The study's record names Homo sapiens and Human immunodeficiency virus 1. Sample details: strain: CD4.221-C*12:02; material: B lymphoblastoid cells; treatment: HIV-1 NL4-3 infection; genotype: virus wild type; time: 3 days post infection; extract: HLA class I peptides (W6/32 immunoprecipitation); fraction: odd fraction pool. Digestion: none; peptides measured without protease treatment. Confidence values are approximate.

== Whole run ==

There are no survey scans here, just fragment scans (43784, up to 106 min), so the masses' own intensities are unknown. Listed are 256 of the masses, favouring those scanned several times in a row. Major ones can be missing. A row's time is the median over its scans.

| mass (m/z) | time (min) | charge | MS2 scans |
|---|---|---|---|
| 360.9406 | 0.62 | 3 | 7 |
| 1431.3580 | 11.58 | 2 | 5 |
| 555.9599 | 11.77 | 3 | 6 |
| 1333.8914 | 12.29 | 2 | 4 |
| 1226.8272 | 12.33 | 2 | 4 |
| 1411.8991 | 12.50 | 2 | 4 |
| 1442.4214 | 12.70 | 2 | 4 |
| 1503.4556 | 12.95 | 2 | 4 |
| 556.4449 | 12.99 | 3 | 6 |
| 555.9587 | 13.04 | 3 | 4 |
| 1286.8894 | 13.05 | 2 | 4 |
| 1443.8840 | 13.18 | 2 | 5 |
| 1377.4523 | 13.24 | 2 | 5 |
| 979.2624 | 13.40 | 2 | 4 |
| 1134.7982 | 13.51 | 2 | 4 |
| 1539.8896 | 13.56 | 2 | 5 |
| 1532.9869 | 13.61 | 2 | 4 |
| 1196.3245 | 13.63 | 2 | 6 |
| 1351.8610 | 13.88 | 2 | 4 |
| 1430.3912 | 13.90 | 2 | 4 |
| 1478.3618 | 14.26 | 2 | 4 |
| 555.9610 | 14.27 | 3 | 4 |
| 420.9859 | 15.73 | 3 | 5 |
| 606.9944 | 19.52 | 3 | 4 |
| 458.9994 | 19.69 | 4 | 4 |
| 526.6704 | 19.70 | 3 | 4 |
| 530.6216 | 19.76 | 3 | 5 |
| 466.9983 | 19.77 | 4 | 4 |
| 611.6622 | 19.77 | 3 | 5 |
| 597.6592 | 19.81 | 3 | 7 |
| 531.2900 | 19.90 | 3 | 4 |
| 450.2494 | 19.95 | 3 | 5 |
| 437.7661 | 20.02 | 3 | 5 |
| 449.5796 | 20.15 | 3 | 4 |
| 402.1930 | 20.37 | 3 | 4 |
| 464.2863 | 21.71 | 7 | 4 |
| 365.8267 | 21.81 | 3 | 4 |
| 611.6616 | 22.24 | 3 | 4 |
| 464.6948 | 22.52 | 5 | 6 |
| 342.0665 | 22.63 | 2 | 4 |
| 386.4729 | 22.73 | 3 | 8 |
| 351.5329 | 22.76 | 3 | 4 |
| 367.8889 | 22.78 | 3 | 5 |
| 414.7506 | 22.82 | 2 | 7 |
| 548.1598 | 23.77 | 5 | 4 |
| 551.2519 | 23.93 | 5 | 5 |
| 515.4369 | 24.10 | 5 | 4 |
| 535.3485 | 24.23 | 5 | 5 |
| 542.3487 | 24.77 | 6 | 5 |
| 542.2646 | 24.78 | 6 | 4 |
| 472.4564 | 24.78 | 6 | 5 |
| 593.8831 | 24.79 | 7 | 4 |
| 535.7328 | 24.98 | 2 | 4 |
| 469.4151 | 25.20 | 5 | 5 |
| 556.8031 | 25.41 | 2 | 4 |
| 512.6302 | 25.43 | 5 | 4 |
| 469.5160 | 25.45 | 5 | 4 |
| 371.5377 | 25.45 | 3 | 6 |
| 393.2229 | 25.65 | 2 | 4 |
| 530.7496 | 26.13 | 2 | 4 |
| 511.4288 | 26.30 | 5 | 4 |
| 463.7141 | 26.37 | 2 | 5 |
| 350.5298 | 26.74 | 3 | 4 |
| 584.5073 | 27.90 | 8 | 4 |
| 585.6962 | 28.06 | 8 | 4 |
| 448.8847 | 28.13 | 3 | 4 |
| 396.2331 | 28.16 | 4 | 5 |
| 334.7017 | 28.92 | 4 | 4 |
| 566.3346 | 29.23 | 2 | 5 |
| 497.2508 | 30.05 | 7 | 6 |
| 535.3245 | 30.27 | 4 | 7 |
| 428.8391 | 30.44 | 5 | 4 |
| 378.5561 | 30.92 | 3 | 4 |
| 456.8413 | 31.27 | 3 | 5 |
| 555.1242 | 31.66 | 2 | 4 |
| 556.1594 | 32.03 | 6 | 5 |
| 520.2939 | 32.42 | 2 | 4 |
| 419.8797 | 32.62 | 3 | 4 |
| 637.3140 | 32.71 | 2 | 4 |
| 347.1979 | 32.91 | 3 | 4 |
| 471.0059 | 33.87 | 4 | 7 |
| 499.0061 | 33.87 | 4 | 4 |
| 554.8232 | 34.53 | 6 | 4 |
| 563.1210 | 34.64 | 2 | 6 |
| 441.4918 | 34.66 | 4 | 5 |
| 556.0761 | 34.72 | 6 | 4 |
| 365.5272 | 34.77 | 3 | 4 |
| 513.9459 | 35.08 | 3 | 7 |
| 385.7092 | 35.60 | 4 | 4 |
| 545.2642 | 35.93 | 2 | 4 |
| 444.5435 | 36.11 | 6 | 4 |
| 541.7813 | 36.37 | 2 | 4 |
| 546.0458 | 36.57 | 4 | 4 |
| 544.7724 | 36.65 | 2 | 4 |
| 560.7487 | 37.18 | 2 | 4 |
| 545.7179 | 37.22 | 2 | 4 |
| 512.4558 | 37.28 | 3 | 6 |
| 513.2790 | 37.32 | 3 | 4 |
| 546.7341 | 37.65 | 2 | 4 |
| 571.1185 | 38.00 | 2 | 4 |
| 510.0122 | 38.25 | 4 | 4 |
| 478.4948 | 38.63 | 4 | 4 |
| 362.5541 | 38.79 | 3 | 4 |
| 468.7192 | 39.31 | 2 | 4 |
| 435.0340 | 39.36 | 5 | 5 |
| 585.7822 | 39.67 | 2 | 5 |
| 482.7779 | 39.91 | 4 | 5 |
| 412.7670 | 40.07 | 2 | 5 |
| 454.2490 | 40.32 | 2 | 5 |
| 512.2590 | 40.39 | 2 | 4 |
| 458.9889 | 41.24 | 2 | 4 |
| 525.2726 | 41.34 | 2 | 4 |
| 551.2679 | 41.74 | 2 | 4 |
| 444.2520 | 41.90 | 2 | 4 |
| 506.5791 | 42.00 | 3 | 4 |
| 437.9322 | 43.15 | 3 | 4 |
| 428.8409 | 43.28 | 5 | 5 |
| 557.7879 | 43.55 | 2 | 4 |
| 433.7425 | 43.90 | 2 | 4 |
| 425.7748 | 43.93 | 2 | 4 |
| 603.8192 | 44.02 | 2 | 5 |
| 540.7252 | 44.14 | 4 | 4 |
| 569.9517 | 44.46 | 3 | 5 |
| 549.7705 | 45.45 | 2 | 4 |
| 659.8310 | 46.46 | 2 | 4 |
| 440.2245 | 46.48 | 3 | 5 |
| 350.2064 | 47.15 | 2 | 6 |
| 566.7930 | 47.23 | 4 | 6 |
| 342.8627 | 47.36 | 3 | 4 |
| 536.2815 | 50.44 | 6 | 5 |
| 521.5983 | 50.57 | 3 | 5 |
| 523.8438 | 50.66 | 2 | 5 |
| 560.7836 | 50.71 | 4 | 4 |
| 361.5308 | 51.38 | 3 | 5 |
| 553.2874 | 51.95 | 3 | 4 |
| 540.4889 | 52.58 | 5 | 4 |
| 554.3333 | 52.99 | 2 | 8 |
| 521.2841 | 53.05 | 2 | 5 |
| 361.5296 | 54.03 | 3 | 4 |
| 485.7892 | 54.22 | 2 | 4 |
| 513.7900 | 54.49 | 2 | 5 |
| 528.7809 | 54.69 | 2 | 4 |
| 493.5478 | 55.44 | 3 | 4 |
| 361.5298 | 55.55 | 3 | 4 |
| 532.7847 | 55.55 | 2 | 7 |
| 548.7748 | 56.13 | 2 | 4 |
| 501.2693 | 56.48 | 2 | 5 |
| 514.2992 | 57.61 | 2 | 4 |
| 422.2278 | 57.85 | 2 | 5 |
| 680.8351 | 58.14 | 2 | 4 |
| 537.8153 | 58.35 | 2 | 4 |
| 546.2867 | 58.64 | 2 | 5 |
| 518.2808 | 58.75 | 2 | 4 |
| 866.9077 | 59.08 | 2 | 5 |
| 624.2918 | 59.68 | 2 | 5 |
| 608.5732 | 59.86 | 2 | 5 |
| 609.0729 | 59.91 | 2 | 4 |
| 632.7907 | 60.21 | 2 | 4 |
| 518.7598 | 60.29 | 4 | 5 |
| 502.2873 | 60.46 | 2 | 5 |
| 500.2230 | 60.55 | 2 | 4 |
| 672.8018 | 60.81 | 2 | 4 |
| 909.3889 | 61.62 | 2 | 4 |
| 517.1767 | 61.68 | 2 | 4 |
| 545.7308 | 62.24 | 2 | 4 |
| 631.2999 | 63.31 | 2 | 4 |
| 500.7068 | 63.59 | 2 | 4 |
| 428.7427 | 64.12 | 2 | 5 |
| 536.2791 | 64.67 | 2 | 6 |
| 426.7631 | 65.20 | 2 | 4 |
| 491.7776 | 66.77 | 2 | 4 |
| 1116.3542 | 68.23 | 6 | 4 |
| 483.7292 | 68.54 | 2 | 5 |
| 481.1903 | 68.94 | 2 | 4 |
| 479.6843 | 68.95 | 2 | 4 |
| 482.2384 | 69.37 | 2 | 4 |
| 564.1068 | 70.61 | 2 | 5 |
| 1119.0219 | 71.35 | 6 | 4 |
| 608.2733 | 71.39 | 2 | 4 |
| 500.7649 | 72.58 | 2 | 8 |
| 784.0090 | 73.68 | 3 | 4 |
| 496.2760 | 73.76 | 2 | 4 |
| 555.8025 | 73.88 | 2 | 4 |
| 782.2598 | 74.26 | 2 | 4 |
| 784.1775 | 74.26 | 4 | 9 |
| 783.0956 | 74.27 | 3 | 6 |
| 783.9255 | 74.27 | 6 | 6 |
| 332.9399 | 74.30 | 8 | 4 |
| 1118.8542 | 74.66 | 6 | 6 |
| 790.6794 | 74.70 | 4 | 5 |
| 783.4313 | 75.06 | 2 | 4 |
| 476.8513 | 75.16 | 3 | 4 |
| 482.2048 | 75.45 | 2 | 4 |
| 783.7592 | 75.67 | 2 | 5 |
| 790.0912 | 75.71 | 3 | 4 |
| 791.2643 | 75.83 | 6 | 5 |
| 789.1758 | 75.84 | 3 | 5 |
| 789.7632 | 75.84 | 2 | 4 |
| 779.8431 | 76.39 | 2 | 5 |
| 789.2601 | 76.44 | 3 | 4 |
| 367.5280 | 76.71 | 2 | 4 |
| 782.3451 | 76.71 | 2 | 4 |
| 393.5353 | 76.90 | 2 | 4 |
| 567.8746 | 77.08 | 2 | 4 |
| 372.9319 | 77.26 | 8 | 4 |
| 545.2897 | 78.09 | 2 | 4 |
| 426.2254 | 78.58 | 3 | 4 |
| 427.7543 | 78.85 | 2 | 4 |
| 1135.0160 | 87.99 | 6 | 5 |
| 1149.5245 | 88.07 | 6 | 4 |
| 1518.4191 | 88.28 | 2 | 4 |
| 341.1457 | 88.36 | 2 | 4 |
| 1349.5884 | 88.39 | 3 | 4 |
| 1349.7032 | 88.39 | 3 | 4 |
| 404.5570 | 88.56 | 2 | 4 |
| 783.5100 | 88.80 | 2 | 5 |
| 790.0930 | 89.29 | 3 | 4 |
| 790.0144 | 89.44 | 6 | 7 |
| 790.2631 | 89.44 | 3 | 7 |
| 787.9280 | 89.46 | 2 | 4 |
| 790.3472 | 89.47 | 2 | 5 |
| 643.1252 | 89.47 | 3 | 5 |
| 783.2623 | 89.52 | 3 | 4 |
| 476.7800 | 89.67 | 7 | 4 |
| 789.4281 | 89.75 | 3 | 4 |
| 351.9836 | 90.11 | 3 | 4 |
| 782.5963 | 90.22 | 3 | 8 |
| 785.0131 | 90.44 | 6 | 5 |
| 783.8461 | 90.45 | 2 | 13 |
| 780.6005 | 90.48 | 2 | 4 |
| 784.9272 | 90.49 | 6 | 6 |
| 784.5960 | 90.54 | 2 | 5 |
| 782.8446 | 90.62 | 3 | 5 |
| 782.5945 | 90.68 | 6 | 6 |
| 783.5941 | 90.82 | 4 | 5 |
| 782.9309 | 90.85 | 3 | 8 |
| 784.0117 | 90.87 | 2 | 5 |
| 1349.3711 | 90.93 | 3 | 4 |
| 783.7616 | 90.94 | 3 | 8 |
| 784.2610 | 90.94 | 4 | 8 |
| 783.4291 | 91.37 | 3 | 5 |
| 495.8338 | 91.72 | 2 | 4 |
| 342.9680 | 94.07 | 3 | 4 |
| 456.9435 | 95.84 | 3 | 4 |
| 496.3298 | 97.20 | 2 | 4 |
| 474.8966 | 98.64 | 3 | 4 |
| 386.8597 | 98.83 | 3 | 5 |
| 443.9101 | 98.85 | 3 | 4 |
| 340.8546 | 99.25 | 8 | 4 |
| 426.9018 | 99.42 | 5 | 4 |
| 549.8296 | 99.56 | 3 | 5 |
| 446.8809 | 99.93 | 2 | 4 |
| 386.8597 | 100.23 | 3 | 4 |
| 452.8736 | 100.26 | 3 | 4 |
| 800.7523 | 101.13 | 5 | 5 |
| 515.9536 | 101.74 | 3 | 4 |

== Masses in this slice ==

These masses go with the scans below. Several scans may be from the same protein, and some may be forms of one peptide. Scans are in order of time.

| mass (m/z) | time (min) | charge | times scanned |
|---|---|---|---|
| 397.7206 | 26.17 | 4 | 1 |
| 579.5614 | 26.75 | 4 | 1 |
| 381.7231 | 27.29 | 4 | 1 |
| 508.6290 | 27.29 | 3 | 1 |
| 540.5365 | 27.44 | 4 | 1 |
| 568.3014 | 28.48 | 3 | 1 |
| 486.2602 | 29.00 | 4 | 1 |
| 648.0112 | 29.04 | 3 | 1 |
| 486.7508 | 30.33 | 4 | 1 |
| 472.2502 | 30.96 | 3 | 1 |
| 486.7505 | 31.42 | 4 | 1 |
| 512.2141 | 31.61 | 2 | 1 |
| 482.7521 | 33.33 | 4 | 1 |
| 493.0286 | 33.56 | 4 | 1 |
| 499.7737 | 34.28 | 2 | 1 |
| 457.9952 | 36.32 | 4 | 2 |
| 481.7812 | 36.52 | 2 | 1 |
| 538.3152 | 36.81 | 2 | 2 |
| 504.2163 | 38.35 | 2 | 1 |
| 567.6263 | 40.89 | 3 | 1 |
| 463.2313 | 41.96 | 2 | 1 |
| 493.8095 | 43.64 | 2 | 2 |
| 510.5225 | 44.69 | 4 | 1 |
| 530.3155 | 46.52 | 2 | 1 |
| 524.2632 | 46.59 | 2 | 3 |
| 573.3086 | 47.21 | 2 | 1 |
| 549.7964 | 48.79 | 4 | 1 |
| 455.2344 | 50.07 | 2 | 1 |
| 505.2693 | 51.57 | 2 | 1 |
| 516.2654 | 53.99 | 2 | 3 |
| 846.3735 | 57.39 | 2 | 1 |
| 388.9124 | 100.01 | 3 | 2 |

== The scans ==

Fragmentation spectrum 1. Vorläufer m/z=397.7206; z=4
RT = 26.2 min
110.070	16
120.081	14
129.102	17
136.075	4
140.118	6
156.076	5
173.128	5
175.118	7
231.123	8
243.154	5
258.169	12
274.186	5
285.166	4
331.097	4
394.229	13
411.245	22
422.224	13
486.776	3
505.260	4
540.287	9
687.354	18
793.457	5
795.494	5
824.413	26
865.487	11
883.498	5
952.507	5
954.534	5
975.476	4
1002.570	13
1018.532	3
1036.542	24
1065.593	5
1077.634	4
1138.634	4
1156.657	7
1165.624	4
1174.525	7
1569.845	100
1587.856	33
Assigned peaks: y1 at 175.118, y2 at 274.186, y3 at 411.245, y4 at 540.287, y5 at 687.354, y6 at 824.413, y7 at 952.507, y8 at 1065.593, b2 at 285.166, b3 at 422.224, b4-H2O at 505.260, b7-H2O at 883.498, a3 at 394.229, precursor at 1587.856, imm H at 110.070, imm F at 120.081
Proposed sequence: RQHTLKHFEHVR (prob. 0.99)

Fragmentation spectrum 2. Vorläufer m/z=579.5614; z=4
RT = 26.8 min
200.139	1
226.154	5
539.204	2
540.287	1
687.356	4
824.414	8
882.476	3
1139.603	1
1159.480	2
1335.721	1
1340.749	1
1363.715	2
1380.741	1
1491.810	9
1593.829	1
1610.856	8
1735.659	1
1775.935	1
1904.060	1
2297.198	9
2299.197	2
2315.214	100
Relative to scan 1, the neutral mass is about 727.36 Da heavier. Shared peaks include scan 1's y4, y5 and y6.
Assigned peaks: y4 at 540.287, y5 at 687.356, y6 at 824.414, b11 at 1363.715, b12 at 1491.810, b14 at 1775.935, b13-H2O at 1610.856, a11 at 1335.721, precursor at 2315.214
Proposed sequence: RAEQKDRQHTLKHFEHVR (prob. 0.60)

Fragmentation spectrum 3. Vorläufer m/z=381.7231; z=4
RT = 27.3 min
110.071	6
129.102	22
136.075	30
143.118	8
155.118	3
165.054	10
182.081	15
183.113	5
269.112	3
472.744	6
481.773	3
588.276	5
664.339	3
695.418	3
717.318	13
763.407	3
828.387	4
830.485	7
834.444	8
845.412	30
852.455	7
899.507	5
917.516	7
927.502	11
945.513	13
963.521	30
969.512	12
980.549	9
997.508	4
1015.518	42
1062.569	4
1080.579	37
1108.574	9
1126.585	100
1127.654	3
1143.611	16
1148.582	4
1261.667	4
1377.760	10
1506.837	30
Assigned peaks: b11 at 1377.760, y1-H2O at 129.102, b9-NH3 at 1148.582, b10-NH3 at 1261.667, imm H at 110.071, imm Y at 136.075
Proposed sequence: KETLHKQYHLVK (prob. 0.60)
Likely co-fragmented peptide: KAVKERYSY/3 at m/z 381.88, with y1 at 182.081, y2 at 269.112, y4 at 588.276, y5 at 717.318, y6 at 845.412, y8 at 1015.518

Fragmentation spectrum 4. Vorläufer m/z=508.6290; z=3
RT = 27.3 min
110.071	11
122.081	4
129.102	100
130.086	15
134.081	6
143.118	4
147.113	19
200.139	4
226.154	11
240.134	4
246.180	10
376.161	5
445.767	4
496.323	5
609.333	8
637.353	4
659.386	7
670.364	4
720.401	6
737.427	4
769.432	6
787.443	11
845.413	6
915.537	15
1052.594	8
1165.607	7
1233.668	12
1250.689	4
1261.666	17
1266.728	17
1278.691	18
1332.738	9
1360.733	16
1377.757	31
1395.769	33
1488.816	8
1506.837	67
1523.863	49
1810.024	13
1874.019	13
Assigned peaks: y1 at 147.113, y2 at 246.180, y4 at 496.323, y5 at 659.386, y6 at 787.443, y7 at 915.537, y8 at 1052.594, y10 at 1266.728, y11 at 1395.769, b5 at 609.333, b6 at 737.427, b9 at 1165.607, b10 at 1278.691, b11 at 1377.757, y1-H2O at 129.102, y1-NH3 at 130.086, b2-H2O at 240.134, b6-NH3 at 720.401, b10-NH3 at 1261.666, b11-NH3 at 1360.733, a10 at 1250.689, precursor at 1523.863, imm H at 110.071
Proposed sequence: KETLHKQYHLVK (prob. 0.99)

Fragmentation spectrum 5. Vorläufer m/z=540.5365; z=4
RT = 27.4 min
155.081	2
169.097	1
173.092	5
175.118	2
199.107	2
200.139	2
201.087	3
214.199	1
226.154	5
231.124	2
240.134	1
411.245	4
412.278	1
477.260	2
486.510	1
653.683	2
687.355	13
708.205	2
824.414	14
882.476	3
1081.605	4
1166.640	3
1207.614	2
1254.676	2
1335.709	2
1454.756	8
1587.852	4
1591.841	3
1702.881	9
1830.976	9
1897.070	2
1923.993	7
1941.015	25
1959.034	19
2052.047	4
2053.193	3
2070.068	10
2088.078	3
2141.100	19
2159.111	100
Compared with scan 1, this peptide measures about 571.26 Da heavier. The peaks in common include that scan's y1, y3, y5 and y6.
Assigned peaks: y1 at 175.118, y3 at 411.245, y5 at 687.355, y6 at 824.414, y9 at 1166.640, y12 at 1587.852, y13 at 1702.881, y14 at 1830.976, y15 at 1959.034, y15+++ at 653.683, y16 at 2088.078, b2 at 201.087, b10 at 1207.614, b11 at 1335.709, y15-H2O at 1941.015, y16-H2O at 2070.068, b12-H2O at 1454.756, a2 at 173.092, precursor at 2159.111
Proposed sequence: AEQKDRQHTLKHFEHVR (prob. 0.99)

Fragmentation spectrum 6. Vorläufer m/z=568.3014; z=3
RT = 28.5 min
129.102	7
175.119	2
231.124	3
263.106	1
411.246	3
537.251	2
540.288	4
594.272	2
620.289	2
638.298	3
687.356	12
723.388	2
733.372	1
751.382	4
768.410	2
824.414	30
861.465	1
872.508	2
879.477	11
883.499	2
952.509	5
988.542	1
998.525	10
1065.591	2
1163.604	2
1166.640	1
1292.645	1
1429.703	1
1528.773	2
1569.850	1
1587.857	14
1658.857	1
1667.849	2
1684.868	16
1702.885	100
Relative to scan 1, the neutral mass is about 115.03 Da heavier. Recurring here: that scan's y1, y3, y4, y5, y6, y7 and y8. Moved by the same mass: that scan's b3 to 537.251 (b4 here).
Assigned peaks: y1 at 175.119, y3 at 411.246, y4 at 540.288, y5 at 687.356, y6 at 824.414, y7 at 952.509, y8 at 1065.591, y9 at 1166.640, y12 at 1587.857, b4 at 537.251, b5 at 638.298, b6 at 751.382, b7 at 879.477, b9 at 1163.604, b10 at 1292.645, b11 at 1429.703, b12 at 1528.773, y12-H2O at 1569.850, b5-H2O at 620.289, b6-H2O at 733.372, b7-H2O at 861.465, b8-H2O at 998.525, a6 at 723.388, precursor at 1702.885
Proposed sequence: DRQHTLKHFEHVR (prob. 0.99)

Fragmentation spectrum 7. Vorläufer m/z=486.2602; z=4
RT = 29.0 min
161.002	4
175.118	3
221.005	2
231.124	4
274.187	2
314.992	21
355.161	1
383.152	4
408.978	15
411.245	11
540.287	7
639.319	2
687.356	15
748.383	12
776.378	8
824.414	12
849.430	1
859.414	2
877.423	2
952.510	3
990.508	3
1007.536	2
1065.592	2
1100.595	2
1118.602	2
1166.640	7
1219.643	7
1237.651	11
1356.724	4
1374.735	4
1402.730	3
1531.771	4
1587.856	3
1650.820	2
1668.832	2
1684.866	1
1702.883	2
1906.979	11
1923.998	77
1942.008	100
Relative to scan 5, the neutral mass is about 217.11 Da lighter. The peaks in common include scan 5's y1, y3, y5, y6, y9, y12 and y13. Shifted by that mass: scan 5's b10 to 990.508 (b8 here), b11 to 1118.602 (b9 here).
Assigned peaks: y1 at 175.118, y2 at 274.187, y3 at 411.245, y4 at 540.287, y5 at 687.356, y6 at 824.414, y7 at 952.510, y8 at 1065.592, y9 at 1166.640, y12 at 1587.856, y13 at 1702.883, b3 at 355.161, b5 at 639.319, b6 at 776.378, b7 at 877.423, b8 at 990.508, b9 at 1118.602, b11 at 1402.730, b12 at 1531.771, b13 at 1668.832, y13-H2O at 1684.866, b7-H2O at 859.414, b9-H2O at 1100.595, b10-H2O at 1237.651, b13-H2O at 1650.820, a6 at 748.383, a7 at 849.430, a11 at 1374.735, precursor at 1942.008
Proposed sequence: (-17.03)-QKDRQHTLKHFEHVR (prob. 0.99)

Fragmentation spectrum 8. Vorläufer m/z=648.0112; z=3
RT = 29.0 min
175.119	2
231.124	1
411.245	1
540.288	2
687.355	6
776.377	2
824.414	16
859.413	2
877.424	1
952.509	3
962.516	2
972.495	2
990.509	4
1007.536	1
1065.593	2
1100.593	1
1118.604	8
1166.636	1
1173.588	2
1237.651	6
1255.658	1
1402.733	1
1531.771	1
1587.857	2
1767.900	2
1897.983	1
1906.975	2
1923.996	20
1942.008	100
The same neutral mass as scan 7, in a different charge state and at about the same time. Recurring here: scan 7's y3, y4, y5, y6, y7, y8, y9 and y12.
Assigned peaks: y1 at 175.119, y3 at 411.245, y4 at 540.288, y5 at 687.355, y6 at 824.414, y7 at 952.509, y8 at 1065.593, y9 at 1166.636, y12 at 1587.857, b6 at 776.377, b7 at 877.424, b8 at 990.509, b9 at 1118.604, b10 at 1255.658, b11 at 1402.733, b12 at 1531.771, b14 at 1767.900, b7-H2O at 859.413, b8-H2O at 972.495, b9-H2O at 1100.593, b10-H2O at 1237.651, a8 at 962.516, precursor at 1942.008
Proposed sequence: (-17.03)-QKDRQHTLKHFEHVR (prob. 0.99)

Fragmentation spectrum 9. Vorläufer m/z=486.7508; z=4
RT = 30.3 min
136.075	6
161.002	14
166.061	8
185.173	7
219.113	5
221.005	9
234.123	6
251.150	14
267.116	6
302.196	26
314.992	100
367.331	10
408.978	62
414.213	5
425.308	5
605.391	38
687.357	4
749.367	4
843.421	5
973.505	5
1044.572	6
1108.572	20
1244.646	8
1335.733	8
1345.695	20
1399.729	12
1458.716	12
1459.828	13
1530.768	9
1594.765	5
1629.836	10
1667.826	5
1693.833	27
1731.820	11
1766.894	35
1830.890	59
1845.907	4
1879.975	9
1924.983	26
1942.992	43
Assigned peaks: y6 at 843.421, y8 at 1108.572, y10 at 1399.729, y11 at 1530.768, y12 at 1693.833, y13 at 1830.890, b2 at 251.150, b3 at 414.213, y8-CH4SO at 1044.572, y10-CH4SO at 1335.733, y12-CH4SO at 1629.836, y13-CH4SO at 1766.894, imm Y at 136.075
Proposed sequence: IHYMYKHKM(+15.99)YRKMV (prob. 0.60); alternatively IHYMYKHKMYRKM(+15.99)V (prob. 0.25)
Same sequence; the site is what is uncertain.

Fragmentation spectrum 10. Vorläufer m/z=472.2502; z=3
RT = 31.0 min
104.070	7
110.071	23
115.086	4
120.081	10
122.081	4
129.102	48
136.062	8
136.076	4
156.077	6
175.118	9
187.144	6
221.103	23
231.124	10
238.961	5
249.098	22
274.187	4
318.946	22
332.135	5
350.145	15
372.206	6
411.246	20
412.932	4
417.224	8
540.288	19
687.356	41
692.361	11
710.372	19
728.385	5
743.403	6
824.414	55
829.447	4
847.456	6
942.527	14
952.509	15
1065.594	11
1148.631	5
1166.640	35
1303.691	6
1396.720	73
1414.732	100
Relative to scan 7, this peptide measures about 527.28 Da lighter. Recurring here: that scan's y2, y3, y4, y5, y6, y7, y8 and y9. Shifted by that mass: scan 7's b6 to 249.098 (b2 here), b7 to 350.145 (b3 here).
Assigned peaks: y1 at 175.118, y2 at 274.187, y3 at 411.246, y4 at 540.288, y5 at 687.356, y6 at 824.414, y7 at 952.509, y8 at 1065.594, y9 at 1166.640, y10 at 1303.691, b2 at 249.098, b3 at 350.145, b6 at 728.385, y9-H2O at 1148.631, b3-H2O at 332.135, b6-H2O at 710.372, a2 at 221.103, precursor at 1414.732, imm H at 110.071, imm F at 120.081
Proposed sequence: (-17.03)-QHTLKHFEHVR (prob. 0.99)

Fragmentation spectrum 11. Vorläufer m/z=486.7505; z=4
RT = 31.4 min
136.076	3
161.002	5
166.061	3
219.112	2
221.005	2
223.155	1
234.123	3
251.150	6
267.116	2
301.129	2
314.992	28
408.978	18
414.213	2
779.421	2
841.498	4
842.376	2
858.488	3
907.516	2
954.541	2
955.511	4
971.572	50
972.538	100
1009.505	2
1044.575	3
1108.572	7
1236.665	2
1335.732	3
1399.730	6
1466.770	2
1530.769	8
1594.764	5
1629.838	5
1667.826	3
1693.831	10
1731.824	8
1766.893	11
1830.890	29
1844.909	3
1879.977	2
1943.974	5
Assigned peaks: y8 at 1108.572, y9 at 1236.665, y10 at 1399.730, y11 at 1530.769, y12 at 1693.831, y13 at 1830.890, b2 at 251.150, b3 at 414.213, y6-CH4SO at 779.421, y7-CH4SO at 907.516, y8-CH4SO at 1044.575, y10-CH4SO at 1335.732, y11-CH4SO at 1466.770, y12-CH4SO at 1629.838, y13-CH4SO at 1766.893, a2 at 223.155, precursor at 1943.974, imm Y at 136.076
Proposed sequence: IHYMYKHKM(+15.99)YRKMV (prob. 0.60); alternatively IHYMYKHKMYRKM(+15.99)V (prob. 0.30)
Same sequence; the site is what is uncertain.

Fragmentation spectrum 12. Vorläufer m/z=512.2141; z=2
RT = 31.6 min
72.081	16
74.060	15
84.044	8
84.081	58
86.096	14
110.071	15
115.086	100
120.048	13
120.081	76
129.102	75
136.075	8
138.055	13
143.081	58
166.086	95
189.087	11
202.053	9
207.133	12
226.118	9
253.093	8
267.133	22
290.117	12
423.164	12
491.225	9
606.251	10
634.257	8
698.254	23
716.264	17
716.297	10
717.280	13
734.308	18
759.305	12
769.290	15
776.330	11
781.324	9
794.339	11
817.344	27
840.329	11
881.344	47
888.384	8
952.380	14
Assigned peaks: y1 at 166.086, y2 at 267.133, y4 at 491.225, y5 at 606.251, y6 at 734.308, y7 at 881.344, y8 at 952.380, b2 at 143.081, b3 at 290.117, y6-H2O at 716.297, y6-NH3 at 717.280, y7-CH4SO at 817.344, y8-CH4SO at 888.384, b3-CH4SO at 226.118, b8-CH4SO at 794.339, b8-H2O at 840.329, a2 at 115.086, internal ST at 189.087, internal DH at 253.093, imm T at 74.060, imm Q-NH3 at 84.044, imm H at 110.071, imm F at 120.081
Proposed sequence: AAM(+15.99)QDHSTF (prob. 0.99)

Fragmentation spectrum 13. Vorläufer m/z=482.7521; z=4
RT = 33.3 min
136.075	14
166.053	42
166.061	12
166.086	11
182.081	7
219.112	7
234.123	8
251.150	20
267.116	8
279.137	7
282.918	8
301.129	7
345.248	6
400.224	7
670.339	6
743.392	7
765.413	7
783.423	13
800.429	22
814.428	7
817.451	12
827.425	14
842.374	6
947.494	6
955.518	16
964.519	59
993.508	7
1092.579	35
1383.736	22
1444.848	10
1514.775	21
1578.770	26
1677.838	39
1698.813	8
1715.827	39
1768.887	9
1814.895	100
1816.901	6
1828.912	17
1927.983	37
Assigned peaks: y6 at 827.425, y7 at 955.518, y8 at 1092.579, y10 at 1383.736, y11 at 1514.775, y12 at 1677.838, y13 at 1814.895, b2 at 251.150, precursor at 1927.983, imm Y at 136.075
Proposed sequence: IHYMYKHKMYRKMV (prob. 0.99)

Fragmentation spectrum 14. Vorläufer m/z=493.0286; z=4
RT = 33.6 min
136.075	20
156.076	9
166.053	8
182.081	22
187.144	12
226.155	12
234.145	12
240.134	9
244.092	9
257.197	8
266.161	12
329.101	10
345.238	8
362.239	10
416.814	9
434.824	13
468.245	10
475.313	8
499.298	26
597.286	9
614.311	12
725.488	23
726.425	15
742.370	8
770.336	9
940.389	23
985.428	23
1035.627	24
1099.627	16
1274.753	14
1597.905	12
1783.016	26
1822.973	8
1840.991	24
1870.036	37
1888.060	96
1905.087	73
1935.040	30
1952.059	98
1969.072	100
Assigned peaks: y2 at 234.145, y3 at 362.239, y4 at 499.298, y6 at 726.425, y9 at 1099.627, y13 at 1597.905, y15 at 1840.991, b5 at 614.311, b6 at 742.370, y9-CH4SO at 1035.627, y15-H2O at 1822.973, b4-NH3 at 468.245, b5-NH3 at 597.286
Proposed sequence: KNELEQKM(+15.99)LLNLHKKS (prob. 0.99)

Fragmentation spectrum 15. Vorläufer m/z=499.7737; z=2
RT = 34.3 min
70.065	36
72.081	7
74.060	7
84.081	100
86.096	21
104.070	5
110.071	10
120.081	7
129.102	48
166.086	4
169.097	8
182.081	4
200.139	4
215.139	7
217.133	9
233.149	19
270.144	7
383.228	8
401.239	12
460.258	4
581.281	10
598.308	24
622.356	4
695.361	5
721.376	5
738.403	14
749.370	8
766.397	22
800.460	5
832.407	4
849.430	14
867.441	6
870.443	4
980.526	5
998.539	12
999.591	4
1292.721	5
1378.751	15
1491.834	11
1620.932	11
Assigned peaks: y2 at 233.149, y4 at 401.239, y8 at 870.443, b2 at 200.139, b5 at 598.308, b6 at 695.361, b7 at 766.397, b8 at 867.441, y2-H2O at 215.139, y4-H2O at 383.228, b5-NH3 at 581.281, b7-NH3 at 749.370, b8-H2O at 849.430, a7 at 738.403, precursor at 998.539, internal PA at 169.097, internal PAT at 270.144, imm P at 70.065, imm T at 74.060, imm K-NH3 at 84.081, imm L/I at 86.096, imm H at 110.071, imm F at 120.081
Proposed sequence: KAFNHPATL (prob. 0.99)

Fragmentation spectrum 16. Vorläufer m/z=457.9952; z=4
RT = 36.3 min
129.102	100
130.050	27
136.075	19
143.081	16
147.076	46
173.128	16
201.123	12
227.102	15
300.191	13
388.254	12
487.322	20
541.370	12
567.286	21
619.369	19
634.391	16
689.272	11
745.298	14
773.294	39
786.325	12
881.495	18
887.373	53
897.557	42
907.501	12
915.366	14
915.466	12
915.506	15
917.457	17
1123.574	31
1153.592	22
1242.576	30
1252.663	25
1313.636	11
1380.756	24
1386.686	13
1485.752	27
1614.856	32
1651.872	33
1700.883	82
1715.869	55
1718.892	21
Assigned peaks: y5 at 619.369, y9 at 1153.592, y10 at 1252.663, y11 at 1380.756, y14 at 1715.869, b2 at 201.123, y1-H2O at 129.102, y14-CH4SO at 1651.872, b8-H2O at 917.457, a2 at 173.128
Proposed sequence: ISTM(+15.99)KVMQFQGMKRK (prob. 0.80); alternatively ISTMKVM(+15.99)QFQGMKRK (prob. 0.05)
Same sequence; the site is what is uncertain.

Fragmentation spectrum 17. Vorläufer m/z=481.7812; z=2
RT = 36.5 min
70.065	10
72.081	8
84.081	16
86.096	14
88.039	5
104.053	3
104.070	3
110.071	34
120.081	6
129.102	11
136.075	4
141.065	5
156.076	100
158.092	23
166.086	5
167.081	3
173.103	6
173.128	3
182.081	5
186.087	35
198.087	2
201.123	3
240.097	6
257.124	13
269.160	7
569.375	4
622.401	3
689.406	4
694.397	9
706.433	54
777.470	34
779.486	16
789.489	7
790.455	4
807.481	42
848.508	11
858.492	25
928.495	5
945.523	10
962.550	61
Assigned peaks: y1 at 156.076, y2 at 269.160, y6 at 706.433, y7 at 777.470, y8 at 848.508, b2 at 186.087, b3 at 257.124, b7 at 694.397, b8 at 807.481, y6-NH3 at 689.406, b3-NH3 at 240.097, b8-NH3 at 790.455, a2 at 158.092, a8 at 779.486, precursor at 962.550, imm P at 70.065, imm L/I at 86.096, imm H at 110.071
Proposed sequence: NAAPRIALH (prob. 0.99)

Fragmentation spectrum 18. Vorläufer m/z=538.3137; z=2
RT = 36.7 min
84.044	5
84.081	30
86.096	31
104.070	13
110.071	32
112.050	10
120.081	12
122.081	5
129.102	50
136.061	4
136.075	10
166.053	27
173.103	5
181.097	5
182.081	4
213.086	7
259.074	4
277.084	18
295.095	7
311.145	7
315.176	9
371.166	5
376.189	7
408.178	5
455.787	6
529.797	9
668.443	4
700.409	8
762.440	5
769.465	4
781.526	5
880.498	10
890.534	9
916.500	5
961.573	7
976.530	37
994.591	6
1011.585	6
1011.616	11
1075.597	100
Assigned peaks: y1 at 166.053, y2 at 295.095, y3 at 408.178, y6 at 762.440, y7 at 890.534, y8 at 961.573, b6 at 668.443, b7 at 781.526, b8++ at 455.787, y2-H2O at 277.084, precursor-NH3++ at 529.797, imm E-H2O at 84.044, imm K-NH3 at 84.081, imm L/I at 86.096
Proposed sequence: NAKKILLEM(+15.99) (prob. 0.99)

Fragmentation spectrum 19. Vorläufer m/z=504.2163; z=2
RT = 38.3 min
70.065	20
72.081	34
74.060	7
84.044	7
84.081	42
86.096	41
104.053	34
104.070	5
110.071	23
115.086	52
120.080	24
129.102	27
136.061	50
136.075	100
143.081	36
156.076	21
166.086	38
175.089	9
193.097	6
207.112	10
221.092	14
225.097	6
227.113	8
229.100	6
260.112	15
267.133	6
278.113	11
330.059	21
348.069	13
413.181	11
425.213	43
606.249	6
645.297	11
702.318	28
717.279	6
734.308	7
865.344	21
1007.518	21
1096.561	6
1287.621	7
Compared with scan 12, this peptide measures about 16.00 Da lighter. Shared peaks include scan 12's b2, y1, y2, y5 and y6. Moved by the same mass: that scan's y7 to 865.344.
Assigned peaks: y1 at 166.086, y2 at 267.133, y5 at 606.249, y6 at 734.308, y7 at 865.344, b2 at 143.081, y6-NH3 at 717.279, a2 at 115.086, imm T at 74.060, imm Q-NH3 at 84.044, imm M at 104.053, imm H at 110.071, imm F at 120.080
Proposed sequence: AAMQDHSTF (prob. 0.99)

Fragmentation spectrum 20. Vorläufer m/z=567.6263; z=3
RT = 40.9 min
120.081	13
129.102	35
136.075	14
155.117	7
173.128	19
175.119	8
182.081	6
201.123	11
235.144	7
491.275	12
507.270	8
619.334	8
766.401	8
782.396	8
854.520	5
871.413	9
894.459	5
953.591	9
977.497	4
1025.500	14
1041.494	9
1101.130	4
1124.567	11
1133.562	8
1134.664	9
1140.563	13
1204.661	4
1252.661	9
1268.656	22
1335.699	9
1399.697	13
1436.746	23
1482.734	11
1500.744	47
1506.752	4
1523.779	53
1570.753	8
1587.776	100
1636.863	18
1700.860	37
Assigned peaks: y1 at 175.119, y4 at 491.275, y5 at 619.334, y6 at 766.401, y7 at 894.459, y8 at 1041.494, y9 at 1140.563, y10 at 1268.656, y11 at 1399.697, y12 at 1500.744, y13 at 1587.776, b2 at 201.123, y8-CH4SO at 977.497, y10-CH4SO at 1204.661, y11-CH4SO at 1335.699, y12-CH4SO at 1436.746, y12-H2O at 1482.734, y13-CH4SO at 1523.779, y13-NH3 at 1570.753, a2 at 173.128, precursor at 1700.860, imm F at 120.081
Proposed sequence: ISTMKVM(+15.99)QFQGMKR (prob. 0.50); alternatively ISTM(+15.99)KVMQFQGMKR (prob. 0.45)
Same sequence; the site is what is uncertain.

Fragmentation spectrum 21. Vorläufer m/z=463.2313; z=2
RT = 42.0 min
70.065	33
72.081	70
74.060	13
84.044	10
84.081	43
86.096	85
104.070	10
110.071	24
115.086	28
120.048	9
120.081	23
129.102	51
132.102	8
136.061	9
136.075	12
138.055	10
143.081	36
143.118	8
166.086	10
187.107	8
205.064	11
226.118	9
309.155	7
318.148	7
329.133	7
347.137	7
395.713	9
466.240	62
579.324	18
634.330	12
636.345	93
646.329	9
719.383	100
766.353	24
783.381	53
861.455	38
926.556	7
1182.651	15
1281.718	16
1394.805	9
Assigned peaks: y1 at 166.086, y4 at 466.240, y5 at 579.324, y6 at 636.345, y7 at 783.381, b2 at 143.081, b4 at 347.137, y7-CH4SO at 719.383, y7-NH3 at 766.353, b3-CH4SO at 226.118, a2 at 115.086, internal M(+15.99)G at 205.064, internal M(+15.99)GL at 318.148, imm L/I at 86.096, imm F at 120.081
Proposed sequence: AAM(+15.99)GLGRSF (prob. 0.99)

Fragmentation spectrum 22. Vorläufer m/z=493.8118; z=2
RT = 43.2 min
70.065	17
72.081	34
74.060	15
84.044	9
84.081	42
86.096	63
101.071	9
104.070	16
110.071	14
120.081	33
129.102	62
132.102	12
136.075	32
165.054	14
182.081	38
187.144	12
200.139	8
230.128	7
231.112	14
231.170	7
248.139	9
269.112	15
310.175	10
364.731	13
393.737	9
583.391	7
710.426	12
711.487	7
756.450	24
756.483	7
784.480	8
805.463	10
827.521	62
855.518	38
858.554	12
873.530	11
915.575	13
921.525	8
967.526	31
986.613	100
Assigned peaks: y1 at 132.102, y2 at 231.170, y5 at 583.391, y6 at 711.487, y7 at 858.554, y8 at 915.575, b7 at 756.450, b8 at 855.518, a2 at 101.071, a3 at 248.139, a8 at 827.521, precursor at 986.613, imm P at 70.065, imm V at 72.081, imm K-NH3 at 84.081, imm L/I at 86.096, imm F at 120.081
Proposed sequence: AGFKRPVVL (prob. 0.99)

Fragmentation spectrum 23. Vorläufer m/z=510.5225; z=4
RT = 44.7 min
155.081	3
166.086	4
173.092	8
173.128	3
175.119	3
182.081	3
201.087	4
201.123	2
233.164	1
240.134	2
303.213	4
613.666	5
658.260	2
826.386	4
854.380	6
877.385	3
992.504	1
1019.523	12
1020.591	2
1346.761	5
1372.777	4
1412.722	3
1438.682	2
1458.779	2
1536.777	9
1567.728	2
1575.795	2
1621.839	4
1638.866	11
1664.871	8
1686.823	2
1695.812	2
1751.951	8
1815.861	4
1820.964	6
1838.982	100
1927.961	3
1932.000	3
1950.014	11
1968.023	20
Assigned peaks: y1 at 175.119, y2 at 303.213, y10 at 1346.761, y12 at 1638.866, y13 at 1751.951, y14 at 1838.982, y14+++ at 613.666, y15 at 1968.023, b2 at 201.087, y11-NH3 at 1458.779, y12-NH3 at 1621.839, y14-H2O at 1820.964, y15-H2O at 1950.014, a2 at 173.092, internal SL-CO at 173.128, internal SL at 201.123
Proposed sequence: AESLYEIRFRENVEKR (prob. 0.90)

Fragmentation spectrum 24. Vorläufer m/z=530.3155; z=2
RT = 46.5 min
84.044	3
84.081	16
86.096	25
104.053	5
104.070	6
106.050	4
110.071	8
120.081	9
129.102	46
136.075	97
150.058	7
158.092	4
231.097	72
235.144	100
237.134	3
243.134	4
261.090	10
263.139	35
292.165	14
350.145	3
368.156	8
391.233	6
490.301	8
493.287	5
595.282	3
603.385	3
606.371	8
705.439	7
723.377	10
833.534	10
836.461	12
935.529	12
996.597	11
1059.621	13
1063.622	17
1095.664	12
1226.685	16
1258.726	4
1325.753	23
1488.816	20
Assigned peaks: y1 at 150.058, y2-H2O at 261.090, a2 at 158.092, precursor at 1059.621, imm E-H2O at 84.044, imm K-NH3 at 84.081, imm L/I at 86.096, imm M at 104.053
Proposed sequence: NAKKILLEM (prob. 0.60)

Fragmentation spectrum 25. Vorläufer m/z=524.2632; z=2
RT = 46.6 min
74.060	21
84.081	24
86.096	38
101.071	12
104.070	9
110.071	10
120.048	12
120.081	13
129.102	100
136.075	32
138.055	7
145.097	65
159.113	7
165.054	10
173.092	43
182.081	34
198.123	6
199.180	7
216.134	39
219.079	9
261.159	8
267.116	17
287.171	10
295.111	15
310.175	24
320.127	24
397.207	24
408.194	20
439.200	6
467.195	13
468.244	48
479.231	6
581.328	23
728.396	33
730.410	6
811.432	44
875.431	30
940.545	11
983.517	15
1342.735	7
Assigned peaks: y1 at 182.081, y2 at 310.175, y3 at 397.207, y4 at 468.244, y5 at 581.328, y6 at 728.396, y7 at 875.431, b2 at 173.092, b3 at 320.127, b4 at 467.195, y7-CH4SO at 811.432, a1 at 74.060, a2 at 145.097, a4 at 439.200, internal SK-H2O at 198.123, internal SK at 216.134, internal AM(+15.99) at 219.079, internal FI at 261.159, internal M(+15.99)F-CO at 267.116, internal ASK at 287.171, internal M(+15.99)F at 295.111, internal M(+15.99)FI at 408.194, internal AM(+15.99)FI at 479.231, imm K-NH3 at 84.081, imm L/I at 86.096, imm F at 120.081, imm Y at 136.075
Proposed sequence: TAM(+15.99)FIASKY (prob. 0.99)

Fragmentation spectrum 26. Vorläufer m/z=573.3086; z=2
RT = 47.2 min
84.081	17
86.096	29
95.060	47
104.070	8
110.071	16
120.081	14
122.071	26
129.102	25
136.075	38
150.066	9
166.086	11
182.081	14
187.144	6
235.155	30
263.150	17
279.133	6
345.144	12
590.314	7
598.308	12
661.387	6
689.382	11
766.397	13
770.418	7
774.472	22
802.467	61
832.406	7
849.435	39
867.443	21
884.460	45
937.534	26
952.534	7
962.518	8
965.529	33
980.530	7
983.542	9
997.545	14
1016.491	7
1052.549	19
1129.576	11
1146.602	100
Compared with scan 15, the neutral mass is about 147.07 Da heavier. Recurring here: that scan's b5, b7 and b8.
Assigned peaks: y1 at 166.086, b5 at 598.308, b7 at 766.397, b8 at 867.443, b9 at 980.530, b8-H2O at 849.435, b9-H2O at 962.518, a9 at 952.534, imm K-NH3 at 84.081, imm L/I at 86.096, imm H at 110.071, imm F at 120.081
Proposed sequence: KAFNHPATLF (prob. 0.90)

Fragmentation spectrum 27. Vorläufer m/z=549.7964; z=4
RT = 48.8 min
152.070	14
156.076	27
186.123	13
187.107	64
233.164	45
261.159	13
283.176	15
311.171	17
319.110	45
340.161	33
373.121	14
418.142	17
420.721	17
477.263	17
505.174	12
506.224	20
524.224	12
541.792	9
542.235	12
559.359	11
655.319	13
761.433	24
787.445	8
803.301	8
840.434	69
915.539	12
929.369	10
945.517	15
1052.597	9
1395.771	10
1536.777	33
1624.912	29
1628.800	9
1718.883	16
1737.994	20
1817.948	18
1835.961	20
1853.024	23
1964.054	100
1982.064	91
Compared with scan 4, the neutral mass is about 672.29 Da heavier. Shared peaks include that scan's y6, y7, y8 and y11.
Assigned peaks: y6 at 787.445, y7 at 915.539, y8 at 1052.597, y11 at 1395.771, y13 at 1624.912, y14 at 1737.994, y15 at 1853.024, y16 at 1982.064, y16-H2O at 1964.054, a2 at 187.107
Proposed sequence: DVEDLTKETLHKQYHLVK (prob. 0.90)

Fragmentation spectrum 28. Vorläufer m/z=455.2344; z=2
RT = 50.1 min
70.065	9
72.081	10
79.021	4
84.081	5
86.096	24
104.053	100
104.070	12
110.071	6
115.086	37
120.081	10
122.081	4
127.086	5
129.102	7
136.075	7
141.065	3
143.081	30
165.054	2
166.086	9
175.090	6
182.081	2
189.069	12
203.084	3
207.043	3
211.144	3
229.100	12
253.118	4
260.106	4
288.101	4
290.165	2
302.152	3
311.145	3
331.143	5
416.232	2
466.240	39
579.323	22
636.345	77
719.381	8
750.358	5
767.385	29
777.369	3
Compared with scan 21, the neutral mass is about 15.99 Da lighter. Recurring here: that scan's b2, y1, y4, y5 and y6. Moved by the same mass: that scan's b4 to 331.143, y7 to 767.385.
Assigned peaks: y1 at 166.086, y2 at 253.118, y4 at 466.240, y5 at 579.323, y5++ at 290.165, y6 at 636.345, y7 at 767.385, b2 at 143.081, b4 at 331.143, y7-NH3 at 750.358, a2 at 115.086, internal AM-CO at 175.090, internal MG at 189.069, internal AM at 203.084, internal AMG at 260.106, internal MGL at 302.152, imm L/I at 86.096, imm M at 104.053, imm F at 120.081
Proposed sequence: AAMGLGRSF (prob. 0.99)

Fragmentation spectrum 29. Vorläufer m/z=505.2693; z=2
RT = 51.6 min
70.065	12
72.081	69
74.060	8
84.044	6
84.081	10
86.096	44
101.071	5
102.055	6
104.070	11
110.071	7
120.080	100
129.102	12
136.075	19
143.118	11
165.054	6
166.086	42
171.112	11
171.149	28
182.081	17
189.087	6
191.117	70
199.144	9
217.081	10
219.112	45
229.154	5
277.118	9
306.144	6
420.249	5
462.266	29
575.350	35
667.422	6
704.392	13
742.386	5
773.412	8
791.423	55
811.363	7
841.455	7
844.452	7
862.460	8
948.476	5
Assigned peaks: y4 at 462.266, y5 at 575.350, y6 at 704.392, y7 at 791.423, y8 at 862.460, b2 at 219.112, b3 at 306.144, y7-H2O at 773.412, y8-H2O at 844.452, a2 at 191.117, internal SE-CO at 189.087, internal SE at 217.081, imm E-H2O at 84.044, imm L/I at 86.096, imm E at 102.055, imm F at 120.080
Proposed sequence: FASELSRSL (prob. 0.99)

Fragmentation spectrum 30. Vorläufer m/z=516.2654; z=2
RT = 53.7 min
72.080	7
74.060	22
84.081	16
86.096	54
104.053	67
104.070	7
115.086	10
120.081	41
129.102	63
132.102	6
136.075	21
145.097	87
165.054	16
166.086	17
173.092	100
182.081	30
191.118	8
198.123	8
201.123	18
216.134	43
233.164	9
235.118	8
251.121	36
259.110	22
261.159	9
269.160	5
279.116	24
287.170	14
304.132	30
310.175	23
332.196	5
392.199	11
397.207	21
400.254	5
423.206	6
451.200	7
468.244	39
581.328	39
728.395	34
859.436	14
Relative to scan 25, this peptide measures about 16.00 Da lighter. Recurring here: scan 25's b2, y1, y2, y3, y4, y5 and y6. Shifted by that mass: that scan's b3 to 304.132, b4 to 451.200, y7 to 859.436.
Assigned peaks: y1 at 182.081, y2 at 310.175, y3 at 397.207, y4 at 468.244, y5 at 581.328, y6 at 728.395, y7 at 859.436, b2 at 173.092, b3 at 304.132, b4 at 451.200, a1 at 74.060, a2 at 145.097, a4 at 423.206, internal SK-H2O at 198.123, internal SK at 216.134, internal FI-CO at 233.164, internal MF-CO at 251.121, internal FI at 261.159, internal ASK-H2O at 269.160, internal MF at 279.116, internal ASK at 287.170, internal FIA at 332.196, internal MFI at 392.199, internal IASK at 400.254, imm K-NH3 at 84.081, imm L/I at 86.096, imm M at 104.053, imm F at 120.081, imm Y at 136.075
Proposed sequence: TAMFIASKY (prob. 0.99)

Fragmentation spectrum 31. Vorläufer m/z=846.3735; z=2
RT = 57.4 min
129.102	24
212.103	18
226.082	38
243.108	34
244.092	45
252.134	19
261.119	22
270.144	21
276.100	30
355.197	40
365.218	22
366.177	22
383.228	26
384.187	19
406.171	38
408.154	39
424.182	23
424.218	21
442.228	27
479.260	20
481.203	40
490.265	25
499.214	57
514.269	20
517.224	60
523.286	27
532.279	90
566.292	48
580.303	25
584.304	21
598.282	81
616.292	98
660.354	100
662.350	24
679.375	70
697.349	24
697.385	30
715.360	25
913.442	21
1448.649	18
Assigned peaks: y2 at 261.119, y3 at 408.154, y11 at 1448.649, b2 at 244.092, y2-H2O at 243.108, b2-H2O at 226.082, b4-H2O at 424.182
Proposed sequence: ENPTYKFFEQM(+15.99)QN (prob. 0.90)

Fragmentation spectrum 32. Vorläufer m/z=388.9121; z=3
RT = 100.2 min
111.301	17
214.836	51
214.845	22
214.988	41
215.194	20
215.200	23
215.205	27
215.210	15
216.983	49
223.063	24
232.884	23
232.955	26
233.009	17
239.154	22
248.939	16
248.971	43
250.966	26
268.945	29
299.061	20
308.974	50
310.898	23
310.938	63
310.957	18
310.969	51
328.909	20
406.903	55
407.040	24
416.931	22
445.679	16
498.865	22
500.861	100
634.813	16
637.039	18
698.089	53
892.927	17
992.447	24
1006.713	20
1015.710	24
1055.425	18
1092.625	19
Assigned peaks: nothing assigned
Proposed sequence: not identified

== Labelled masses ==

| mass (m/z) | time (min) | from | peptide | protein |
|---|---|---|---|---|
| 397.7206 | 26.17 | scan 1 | RQHTLKHFEHVR | APP |
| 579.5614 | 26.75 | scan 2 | RAEQKDRQHTLKHFEHVR (uncertain) | APP, if the peptide is right |
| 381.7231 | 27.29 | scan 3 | KETLHKQYHLVK (uncertain) | LGMN, if the peptide is right |
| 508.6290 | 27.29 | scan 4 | KETLHKQYHLVK | LGMN |
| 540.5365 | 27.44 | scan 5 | AEQKDRQHTLKHFEHVR | APP |
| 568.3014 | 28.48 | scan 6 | DRQHTLKHFEHVR | APP |
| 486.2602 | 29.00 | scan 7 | (-17.03)-QKDRQHTLKHFEHVR | APP |
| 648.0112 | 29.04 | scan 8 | (-17.03)-QKDRQHTLKHFEHVR | APP |
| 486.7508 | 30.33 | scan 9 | IHYMYKHKM(+15.99)YRKMV (site uncertain) | LGMN |
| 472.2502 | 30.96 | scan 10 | (-17.03)-QHTLKHFEHVR | APP |
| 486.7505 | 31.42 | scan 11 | IHYMYKHKM(+15.99)YRKMV (site uncertain) | LGMN |
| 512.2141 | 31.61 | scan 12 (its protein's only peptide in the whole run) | AAM(+15.99)QDHSTF | DMXL2 (rests on one peptide) |
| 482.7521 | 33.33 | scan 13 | IHYMYKHKMYRKMV | LGMN |
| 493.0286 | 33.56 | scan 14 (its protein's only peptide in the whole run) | KNELEQKM(+15.99)LLNLHKKS | PSMD14 (rests on one peptide) |
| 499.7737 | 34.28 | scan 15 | KAFNHPATL | ZNF506 (or a close relative) |
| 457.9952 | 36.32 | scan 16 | ISTM(+15.99)KVMQFQGMKRK (site uncertain) | LGMN |
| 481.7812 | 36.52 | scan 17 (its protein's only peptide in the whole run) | NAAPRIALH | ORC3 (rests on one peptide) |
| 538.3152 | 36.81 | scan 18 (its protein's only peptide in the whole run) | NAKKILLEM(+15.99) | FDPS (rests on one peptide) |
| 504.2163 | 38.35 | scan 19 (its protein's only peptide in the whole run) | AAMQDHSTF | DMXL2 (rests on one peptide) |
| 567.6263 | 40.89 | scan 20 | ISTMKVM(+15.99)QFQGMKR (site uncertain) | LGMN |
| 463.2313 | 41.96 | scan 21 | AAM(+15.99)GLGRSF | MRPL19 |
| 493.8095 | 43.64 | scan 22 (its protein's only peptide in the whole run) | AGFKRPVVL | TJP2 (rests on one peptide) |
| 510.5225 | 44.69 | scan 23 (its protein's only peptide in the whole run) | AESLYEIRFRENVEKR | TM9SF1 (rests on one peptide) |
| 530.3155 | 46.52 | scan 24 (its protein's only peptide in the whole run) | NAKKILLEM (uncertain) | FDPS, if the peptide is right (rests on one peptide) |
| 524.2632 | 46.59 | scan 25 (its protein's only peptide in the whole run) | TAM(+15.99)FIASKY | CCNB1 (rests on one peptide) |
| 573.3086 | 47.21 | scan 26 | KAFNHPATLF | ZNF506 |
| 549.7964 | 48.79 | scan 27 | DVEDLTKETLHKQYHLVK | LGMN |
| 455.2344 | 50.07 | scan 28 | AAMGLGRSF | MRPL19 |
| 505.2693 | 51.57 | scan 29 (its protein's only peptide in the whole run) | FASELSRSL | TIPIN (rests on one peptide) |
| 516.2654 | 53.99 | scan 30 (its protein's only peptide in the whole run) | TAMFIASKY | CCNB1 (rests on one peptide) |
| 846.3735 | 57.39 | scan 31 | ENPTYKFFEQM(+15.99)QN | APP |
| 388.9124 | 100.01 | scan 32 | unassigned | - |

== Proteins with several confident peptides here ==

- Scans 1, 5, 6, 7, 8, 10 and 31: 6 peptides of Amyloid-beta precursor protein (APP, P05067). These scans cover residues 500-516 and 758-770 of its 770 residues. Scan 2 may belong here too.
- Scans 4, 9, 11, 13, 16, 20 and 27: 5 peptides of Legumain (LGMN, Q99538). These scans cover residues 170-183, 242-259 and 275-289 of its 433 residues. Scan 3 may belong here too.
- Scans 15 and 26: 2 peptides of Zinc finger protein 506 (ZNF506, Q5JVG8). These scans cover residues 264-273 of its 444 residues. 1 of the peptides could also come from a close relative.